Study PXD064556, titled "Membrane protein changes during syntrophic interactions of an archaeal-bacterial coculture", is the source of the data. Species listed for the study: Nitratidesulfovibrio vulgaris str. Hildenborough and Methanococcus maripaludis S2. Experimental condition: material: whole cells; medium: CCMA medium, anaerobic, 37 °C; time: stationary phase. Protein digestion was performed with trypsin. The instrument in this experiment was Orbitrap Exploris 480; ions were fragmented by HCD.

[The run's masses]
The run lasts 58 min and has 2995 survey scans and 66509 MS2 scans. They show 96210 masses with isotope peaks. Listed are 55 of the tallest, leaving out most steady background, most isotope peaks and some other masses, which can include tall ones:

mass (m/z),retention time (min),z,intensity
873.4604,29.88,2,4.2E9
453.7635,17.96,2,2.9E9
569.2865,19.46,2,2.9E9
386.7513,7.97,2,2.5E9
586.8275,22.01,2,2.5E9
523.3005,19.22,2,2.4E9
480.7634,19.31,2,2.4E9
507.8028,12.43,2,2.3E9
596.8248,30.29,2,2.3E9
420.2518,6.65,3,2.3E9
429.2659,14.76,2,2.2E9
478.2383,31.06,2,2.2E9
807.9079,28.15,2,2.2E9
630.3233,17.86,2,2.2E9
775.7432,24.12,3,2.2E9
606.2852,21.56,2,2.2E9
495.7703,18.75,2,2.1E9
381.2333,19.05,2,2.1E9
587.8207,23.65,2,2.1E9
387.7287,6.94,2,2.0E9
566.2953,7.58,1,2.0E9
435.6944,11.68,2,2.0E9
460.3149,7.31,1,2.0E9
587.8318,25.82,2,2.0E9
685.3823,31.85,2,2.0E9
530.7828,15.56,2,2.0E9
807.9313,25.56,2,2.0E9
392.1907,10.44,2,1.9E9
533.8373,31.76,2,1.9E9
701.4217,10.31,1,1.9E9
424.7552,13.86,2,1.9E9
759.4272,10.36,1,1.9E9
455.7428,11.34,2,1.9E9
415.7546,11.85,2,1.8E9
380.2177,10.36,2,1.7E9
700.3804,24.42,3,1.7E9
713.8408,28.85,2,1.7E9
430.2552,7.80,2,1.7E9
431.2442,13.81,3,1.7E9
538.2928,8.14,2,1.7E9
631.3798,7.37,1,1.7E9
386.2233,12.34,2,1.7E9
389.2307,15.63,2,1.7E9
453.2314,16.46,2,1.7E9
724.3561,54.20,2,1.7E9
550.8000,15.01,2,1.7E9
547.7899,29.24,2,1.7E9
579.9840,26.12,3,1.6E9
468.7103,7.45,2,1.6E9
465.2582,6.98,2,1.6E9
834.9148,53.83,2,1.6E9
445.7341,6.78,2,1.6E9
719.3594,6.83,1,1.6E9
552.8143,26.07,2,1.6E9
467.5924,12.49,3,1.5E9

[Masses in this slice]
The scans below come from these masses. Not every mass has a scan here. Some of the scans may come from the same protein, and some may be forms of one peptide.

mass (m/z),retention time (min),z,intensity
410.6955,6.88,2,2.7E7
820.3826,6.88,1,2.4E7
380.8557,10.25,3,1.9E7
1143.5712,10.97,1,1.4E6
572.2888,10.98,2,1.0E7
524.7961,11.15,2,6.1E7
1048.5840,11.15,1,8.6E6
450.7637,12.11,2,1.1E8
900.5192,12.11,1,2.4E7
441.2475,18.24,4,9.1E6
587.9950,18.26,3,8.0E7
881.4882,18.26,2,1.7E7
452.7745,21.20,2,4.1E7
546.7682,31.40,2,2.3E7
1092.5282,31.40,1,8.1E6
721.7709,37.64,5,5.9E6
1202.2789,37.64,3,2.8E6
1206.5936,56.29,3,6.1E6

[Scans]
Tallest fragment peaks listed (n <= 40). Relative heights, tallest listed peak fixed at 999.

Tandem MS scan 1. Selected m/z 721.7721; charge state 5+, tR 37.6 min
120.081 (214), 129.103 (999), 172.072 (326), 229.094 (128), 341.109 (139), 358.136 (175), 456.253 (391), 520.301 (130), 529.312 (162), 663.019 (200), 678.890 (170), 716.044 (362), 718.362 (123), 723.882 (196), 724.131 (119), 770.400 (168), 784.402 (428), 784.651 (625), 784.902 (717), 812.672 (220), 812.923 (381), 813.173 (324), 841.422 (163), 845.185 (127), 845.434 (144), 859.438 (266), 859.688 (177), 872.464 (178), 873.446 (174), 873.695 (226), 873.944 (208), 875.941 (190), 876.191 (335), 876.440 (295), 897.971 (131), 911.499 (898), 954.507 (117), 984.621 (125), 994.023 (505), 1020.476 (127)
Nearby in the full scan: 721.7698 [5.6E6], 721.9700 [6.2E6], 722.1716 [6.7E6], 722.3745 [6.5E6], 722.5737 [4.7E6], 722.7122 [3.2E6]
Peptide call: NGGELGWFGRGEMVKPFEDAAFGLKPGEVSAPVR [60%]; none of these [40%]
Identified fragments:
529.312 y5
911.499 y9
456.253 y9^2
520.301 y10^2
678.890 y13^2
994.023 y19^2
663.019 y19^3
172.072 b2
229.094 b3
358.136 b4
341.109 b4-17
718.362 precursor-17^5
120.081 imm F

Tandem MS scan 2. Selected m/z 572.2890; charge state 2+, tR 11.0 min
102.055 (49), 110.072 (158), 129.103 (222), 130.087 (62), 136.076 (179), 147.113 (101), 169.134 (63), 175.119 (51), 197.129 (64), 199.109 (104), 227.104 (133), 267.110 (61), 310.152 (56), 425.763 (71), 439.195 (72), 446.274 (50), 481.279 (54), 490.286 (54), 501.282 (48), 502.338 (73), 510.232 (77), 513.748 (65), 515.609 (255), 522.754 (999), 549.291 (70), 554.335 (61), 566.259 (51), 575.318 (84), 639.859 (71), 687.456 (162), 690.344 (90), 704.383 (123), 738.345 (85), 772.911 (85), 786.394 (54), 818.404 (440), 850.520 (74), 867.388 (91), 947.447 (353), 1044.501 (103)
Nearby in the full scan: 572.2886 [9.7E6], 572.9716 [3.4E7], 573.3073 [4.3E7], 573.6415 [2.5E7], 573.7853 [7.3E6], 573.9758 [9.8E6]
Peptide call: VPEGADEATVR [99%]
Identified fragments:
175.119 y1
446.274 y4
575.318 y5
690.344 y6
818.404 y8
947.447 y9
1044.501 y10
522.754 y10^2
197.129 b2
513.748 y10-18^2
169.134 a2
199.109 internal-PE-28
227.104 internal-PE
102.055 imm E
Probable co-eluting peptide: ATHEALDEYGKINKK, 3+, precursor 572.97. Ions: y1 147.113, b3 310.152, b4 439.195, y4 502.338, b5 510.232, y6 687.456, b7 738.345, y7 850.520, b8 867.388

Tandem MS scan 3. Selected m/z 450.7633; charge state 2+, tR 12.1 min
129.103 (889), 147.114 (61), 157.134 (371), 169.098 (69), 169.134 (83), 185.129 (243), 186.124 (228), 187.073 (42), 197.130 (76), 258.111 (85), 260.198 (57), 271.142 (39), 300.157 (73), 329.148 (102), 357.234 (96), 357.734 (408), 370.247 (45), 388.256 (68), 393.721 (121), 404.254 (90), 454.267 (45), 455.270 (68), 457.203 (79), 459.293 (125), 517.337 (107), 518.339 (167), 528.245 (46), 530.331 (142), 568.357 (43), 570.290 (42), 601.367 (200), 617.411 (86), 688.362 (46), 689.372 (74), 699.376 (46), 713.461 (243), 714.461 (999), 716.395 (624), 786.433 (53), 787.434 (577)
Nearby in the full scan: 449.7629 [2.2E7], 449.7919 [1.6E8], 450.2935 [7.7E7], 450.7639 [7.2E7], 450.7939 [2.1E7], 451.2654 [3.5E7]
Peptide call: IADAAAQIK [99%]
Identified fragments:
147.114 y1
260.198 y2
388.256 y3
459.293 y4
530.331 y5
601.367 y6
716.395 y7
787.434 y8
185.129 b2
300.157 b3
129.103 y1-18
370.247 y3-18
699.376 y7-17
157.134 a2
258.111 internal-ADA
271.142 internal-AAQ
329.148 internal-ADAA

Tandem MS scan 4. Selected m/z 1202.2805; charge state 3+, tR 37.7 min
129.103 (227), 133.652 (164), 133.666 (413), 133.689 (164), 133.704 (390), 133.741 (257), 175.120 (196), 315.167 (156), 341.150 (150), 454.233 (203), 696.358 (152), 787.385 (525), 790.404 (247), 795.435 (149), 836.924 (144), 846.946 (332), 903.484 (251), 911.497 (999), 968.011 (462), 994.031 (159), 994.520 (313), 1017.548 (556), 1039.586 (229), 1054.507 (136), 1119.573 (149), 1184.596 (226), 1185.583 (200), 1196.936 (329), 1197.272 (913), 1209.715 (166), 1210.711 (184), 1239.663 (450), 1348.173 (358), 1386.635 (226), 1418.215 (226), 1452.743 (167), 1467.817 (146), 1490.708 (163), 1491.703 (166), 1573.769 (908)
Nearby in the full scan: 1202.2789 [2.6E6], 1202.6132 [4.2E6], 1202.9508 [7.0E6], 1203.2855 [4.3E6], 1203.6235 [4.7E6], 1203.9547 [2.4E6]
Peptide call: NGGELGWFGRGEMVKPFEDAAFGLKPGEVSAPVR [60%]; none of these [40%]
Identified fragments:
175.120 y1
911.497 y9
1039.586 y10
1209.715 y12
994.031 y19^2
1490.708 b14
1573.769 b30-17^2
1210.711 y12 M+1
1491.703 b14 M+1

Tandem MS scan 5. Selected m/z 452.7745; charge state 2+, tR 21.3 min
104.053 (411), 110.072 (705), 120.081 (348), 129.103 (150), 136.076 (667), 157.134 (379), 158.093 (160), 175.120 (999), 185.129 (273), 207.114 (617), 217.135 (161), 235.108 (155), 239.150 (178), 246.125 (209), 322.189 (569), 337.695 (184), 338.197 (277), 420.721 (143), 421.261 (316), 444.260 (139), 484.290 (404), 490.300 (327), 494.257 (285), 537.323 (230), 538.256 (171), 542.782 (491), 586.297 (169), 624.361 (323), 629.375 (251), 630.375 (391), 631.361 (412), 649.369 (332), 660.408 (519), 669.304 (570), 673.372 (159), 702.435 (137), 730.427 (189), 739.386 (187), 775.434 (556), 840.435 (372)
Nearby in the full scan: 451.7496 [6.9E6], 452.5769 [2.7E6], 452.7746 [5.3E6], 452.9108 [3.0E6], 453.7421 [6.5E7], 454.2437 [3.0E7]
Peptide call: VRLDFVR [55%]; none of these [45%]
Identified fragments:
175.120 y1
421.261 y3
649.369 y5
484.290 b4
631.361 b5
730.427 b6
158.093 y1-17
239.150 b2-17
702.435 a6
444.260 precursor-17^2
120.081 imm F

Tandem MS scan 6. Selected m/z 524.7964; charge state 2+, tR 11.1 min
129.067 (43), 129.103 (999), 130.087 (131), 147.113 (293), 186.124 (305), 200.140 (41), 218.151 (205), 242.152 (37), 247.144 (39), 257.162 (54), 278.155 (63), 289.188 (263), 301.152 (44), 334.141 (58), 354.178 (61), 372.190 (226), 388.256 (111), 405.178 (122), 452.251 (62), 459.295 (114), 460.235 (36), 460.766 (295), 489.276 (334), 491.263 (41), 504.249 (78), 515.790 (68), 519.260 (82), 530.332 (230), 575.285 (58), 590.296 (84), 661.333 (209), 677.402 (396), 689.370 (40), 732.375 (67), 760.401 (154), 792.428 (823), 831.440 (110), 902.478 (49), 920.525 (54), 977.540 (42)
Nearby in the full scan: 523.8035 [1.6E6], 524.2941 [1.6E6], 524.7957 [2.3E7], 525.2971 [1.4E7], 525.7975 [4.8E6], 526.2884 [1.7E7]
Peptide call: AGKDFAAVAAK [99%]
Identified fragments:
147.113 y1
218.151 y2
289.188 y3
388.256 y4
459.295 y5
530.332 y6
677.402 y7
792.428 y8
920.525 y9
460.766 y9^2
977.540 y10
489.276 y10^2
129.067 b2
257.162 b3
372.190 b4
519.260 b5
590.296 b6
661.333 b7
760.401 b8
831.440 b9
902.478 b10
129.103 y1-18
130.087 y1-17
200.140 y2-18
452.251 y9-17^2
354.178 b4-18
491.263 a5
515.790 precursor-18^2
186.124 internal-GK
242.152 internal-AAV
301.152 internal-GKD
334.141 internal-DFA
405.178 internal-DFAA

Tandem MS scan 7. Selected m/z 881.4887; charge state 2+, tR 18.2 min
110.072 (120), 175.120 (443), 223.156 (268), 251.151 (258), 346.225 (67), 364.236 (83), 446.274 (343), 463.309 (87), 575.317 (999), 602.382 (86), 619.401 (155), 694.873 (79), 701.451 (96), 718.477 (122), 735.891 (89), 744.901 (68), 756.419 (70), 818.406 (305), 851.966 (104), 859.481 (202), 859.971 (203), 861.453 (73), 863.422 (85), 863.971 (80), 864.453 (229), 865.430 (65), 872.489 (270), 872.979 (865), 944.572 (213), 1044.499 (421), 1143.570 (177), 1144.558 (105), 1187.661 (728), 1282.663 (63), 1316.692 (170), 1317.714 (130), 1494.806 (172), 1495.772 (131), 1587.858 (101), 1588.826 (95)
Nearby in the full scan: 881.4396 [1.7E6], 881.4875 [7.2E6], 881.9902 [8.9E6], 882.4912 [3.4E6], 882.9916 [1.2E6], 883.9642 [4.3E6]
Relative to scan 2, this peptide measures about 618.40 Da heavier. Shared peaks include that scan's y1, y4, y5, y8 and y10.
Peptide call: HILVRVPEGADEATVR [99%]
Identified fragments:
175.120 y1
446.274 y4
575.317 y5
818.406 y8
1044.499 y10
1143.570 y11
756.419 y14^2
251.151 b2
364.236 b3
463.309 b4
619.401 b5
718.477 b6
944.572 b8
1187.661 b11
1316.692 b12
744.901 b14^2
1587.858 b15
1494.806 y14-17
346.225 b3-18
602.382 b5-17
701.451 b6-17
735.891 b14-18^2
223.156 a2
872.489 precursor-18^2
872.979 precursor-17^2
110.072 imm H

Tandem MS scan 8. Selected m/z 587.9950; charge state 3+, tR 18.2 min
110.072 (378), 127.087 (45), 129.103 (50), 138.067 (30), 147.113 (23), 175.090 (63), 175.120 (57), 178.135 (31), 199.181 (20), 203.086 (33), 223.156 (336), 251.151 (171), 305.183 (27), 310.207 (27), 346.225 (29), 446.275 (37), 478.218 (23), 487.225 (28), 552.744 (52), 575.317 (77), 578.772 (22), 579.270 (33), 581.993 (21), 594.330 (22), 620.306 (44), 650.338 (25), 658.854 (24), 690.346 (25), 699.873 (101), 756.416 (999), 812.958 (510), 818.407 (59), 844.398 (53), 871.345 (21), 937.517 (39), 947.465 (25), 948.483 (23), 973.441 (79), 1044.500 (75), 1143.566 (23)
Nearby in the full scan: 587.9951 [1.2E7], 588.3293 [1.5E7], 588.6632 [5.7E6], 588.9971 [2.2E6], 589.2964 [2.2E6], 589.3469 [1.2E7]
The same neutral mass as scan 7, in a different charge state and at about the same time. The peaks in common include that scan's b2, y1, y4, y5, y8, y10, y11 and y14^2.
Peptide call: HILVRVPEGADEATVR [99%]
Identified fragments:
175.120 y1
446.275 y4
575.317 y5
690.346 y6
818.407 y8
1044.500 y10
1143.566 y11
650.338 y12^2
699.873 y13^2
756.416 y14^2
812.958 y15^2
251.151 b2
310.207 b5^2
594.330 b11^2
658.854 b12^2
346.225 b3-18
223.156 a2
581.993 precursor-18^3
110.072 imm H

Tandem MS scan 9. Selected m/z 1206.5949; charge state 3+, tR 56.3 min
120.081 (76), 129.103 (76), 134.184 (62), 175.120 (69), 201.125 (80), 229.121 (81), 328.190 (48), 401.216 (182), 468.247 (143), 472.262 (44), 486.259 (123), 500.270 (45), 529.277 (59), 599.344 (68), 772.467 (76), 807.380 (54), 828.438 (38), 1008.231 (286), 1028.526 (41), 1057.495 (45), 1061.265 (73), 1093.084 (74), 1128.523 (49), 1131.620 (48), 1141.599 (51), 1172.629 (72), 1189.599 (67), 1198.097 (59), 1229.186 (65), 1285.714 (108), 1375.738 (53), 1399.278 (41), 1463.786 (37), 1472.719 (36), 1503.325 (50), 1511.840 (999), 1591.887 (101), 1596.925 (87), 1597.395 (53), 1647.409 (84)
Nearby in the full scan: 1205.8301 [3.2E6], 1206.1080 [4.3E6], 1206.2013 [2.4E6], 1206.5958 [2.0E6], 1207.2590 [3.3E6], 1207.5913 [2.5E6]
Peptide call: ISAESLAAGIDIPETAIAAFYAENAASYFMQPER [90%]
Identified fragments:
175.120 y1
401.216 y3
529.277 y4
807.380 y6
1057.495 y8
1128.523 y9
201.125 b2
1028.526 b11
1141.599 b12
120.081 imm F

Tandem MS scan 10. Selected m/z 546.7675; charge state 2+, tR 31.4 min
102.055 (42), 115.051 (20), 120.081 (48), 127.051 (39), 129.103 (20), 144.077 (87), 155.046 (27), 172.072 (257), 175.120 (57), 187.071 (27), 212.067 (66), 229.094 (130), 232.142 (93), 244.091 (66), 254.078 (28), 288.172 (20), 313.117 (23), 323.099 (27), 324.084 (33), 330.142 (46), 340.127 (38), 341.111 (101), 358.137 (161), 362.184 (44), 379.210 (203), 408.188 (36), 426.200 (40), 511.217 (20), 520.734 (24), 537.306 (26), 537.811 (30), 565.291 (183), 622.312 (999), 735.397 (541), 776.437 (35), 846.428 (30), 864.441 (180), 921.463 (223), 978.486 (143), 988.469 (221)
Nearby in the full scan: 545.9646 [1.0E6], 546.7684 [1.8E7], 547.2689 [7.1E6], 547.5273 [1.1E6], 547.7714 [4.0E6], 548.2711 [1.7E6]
Peptide call: NGGELGWFGR [99%]
Identified fragments:
175.120 y1
232.142 y2
379.210 y3
565.291 y4
622.312 y5
735.397 y6
864.441 y7
921.463 y8
978.486 y9
172.072 b2
229.094 b3
358.137 b4
362.184 y3-17
846.428 y7-18
155.046 b2-17
212.067 b3-17
340.127 b4-18
341.111 b4-17
511.217 b6-17
144.077 a2
330.142 a4
115.051 internal-GG
187.071 internal-GE
102.055 imm E
120.081 imm F

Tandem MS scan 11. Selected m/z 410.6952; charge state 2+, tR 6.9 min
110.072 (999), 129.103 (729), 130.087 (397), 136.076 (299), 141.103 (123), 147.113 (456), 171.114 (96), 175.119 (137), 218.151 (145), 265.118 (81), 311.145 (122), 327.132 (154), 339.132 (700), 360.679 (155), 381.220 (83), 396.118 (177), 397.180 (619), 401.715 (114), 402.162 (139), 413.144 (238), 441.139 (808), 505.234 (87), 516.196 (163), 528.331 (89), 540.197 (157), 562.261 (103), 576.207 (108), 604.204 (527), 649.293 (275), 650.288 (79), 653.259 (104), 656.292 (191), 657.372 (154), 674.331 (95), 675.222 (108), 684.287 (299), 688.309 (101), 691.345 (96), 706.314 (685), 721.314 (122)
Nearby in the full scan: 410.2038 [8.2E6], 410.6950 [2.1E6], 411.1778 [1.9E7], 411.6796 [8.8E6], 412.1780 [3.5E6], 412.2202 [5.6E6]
Peptide call: VSEDGSAR [90%]
Identified fragments:
175.119 y1
505.234 y5
721.314 y7

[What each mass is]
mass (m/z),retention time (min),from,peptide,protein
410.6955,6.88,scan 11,VSEDGSAR,Periplasmic chaperone PpiD (Q72D64)
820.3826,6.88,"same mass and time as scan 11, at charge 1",VSEDGSAR,Periplasmic chaperone PpiD (Q72D64)
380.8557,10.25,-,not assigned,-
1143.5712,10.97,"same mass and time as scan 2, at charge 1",VPEGADEATVR,Periplasmic chaperone PpiD (Q72D64)
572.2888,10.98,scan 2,VPEGADEATVR,Periplasmic chaperone PpiD (Q72D64)
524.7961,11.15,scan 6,AGKDFAAVAAK,Periplasmic chaperone PpiD (Q72D64)
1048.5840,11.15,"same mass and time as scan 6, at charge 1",AGKDFAAVAAK,Periplasmic chaperone PpiD (Q72D64)
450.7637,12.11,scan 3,IADAAAQIK,Periplasmic chaperone PpiD (Q72D64)
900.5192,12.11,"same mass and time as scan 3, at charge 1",IADAAAQIK,Periplasmic chaperone PpiD (Q72D64)
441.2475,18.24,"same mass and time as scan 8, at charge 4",HILVRVPEGADEATVR,Periplasmic chaperone PpiD (Q72D64)
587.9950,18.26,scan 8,HILVRVPEGADEATVR,Periplasmic chaperone PpiD (Q72D64)
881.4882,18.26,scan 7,HILVRVPEGADEATVR,Periplasmic chaperone PpiD (Q72D64)
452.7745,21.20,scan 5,VRLDFVR (uncertain),"Periplasmic chaperone PpiD (Q72D64), if the peptide is right"
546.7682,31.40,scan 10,NGGELGWFGR,Periplasmic chaperone PpiD (Q72D64)
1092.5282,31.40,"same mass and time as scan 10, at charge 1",NGGELGWFGR,Periplasmic chaperone PpiD (Q72D64)
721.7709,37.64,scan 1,NGGELGWFGRGEMVKPFEDAAFGLKPGEVSAPVR (uncertain),"Periplasmic chaperone PpiD (Q72D64), if the peptide is right"
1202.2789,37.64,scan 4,NGGELGWFGRGEMVKPFEDAAFGLKPGEVSAPVR (uncertain),"Periplasmic chaperone PpiD (Q72D64), if the peptide is right"
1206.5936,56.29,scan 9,ISAESLAAGIDIPETAIAAFYAENAASYFMQPER,Periplasmic chaperone PpiD (Q72D64)

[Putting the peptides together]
- Scans 2, 3, 6, 7, 8, 9, 10 and 11: 7 peptides of Periplasmic chaperone PpiD (DVU_1065, Q72D64, Nitratidesulfovibrio vulgaris). These scans cover residues 234-267, 272-287 and 293-330 of its 629 residues. Scans 1, 4 and 5 may belong here too.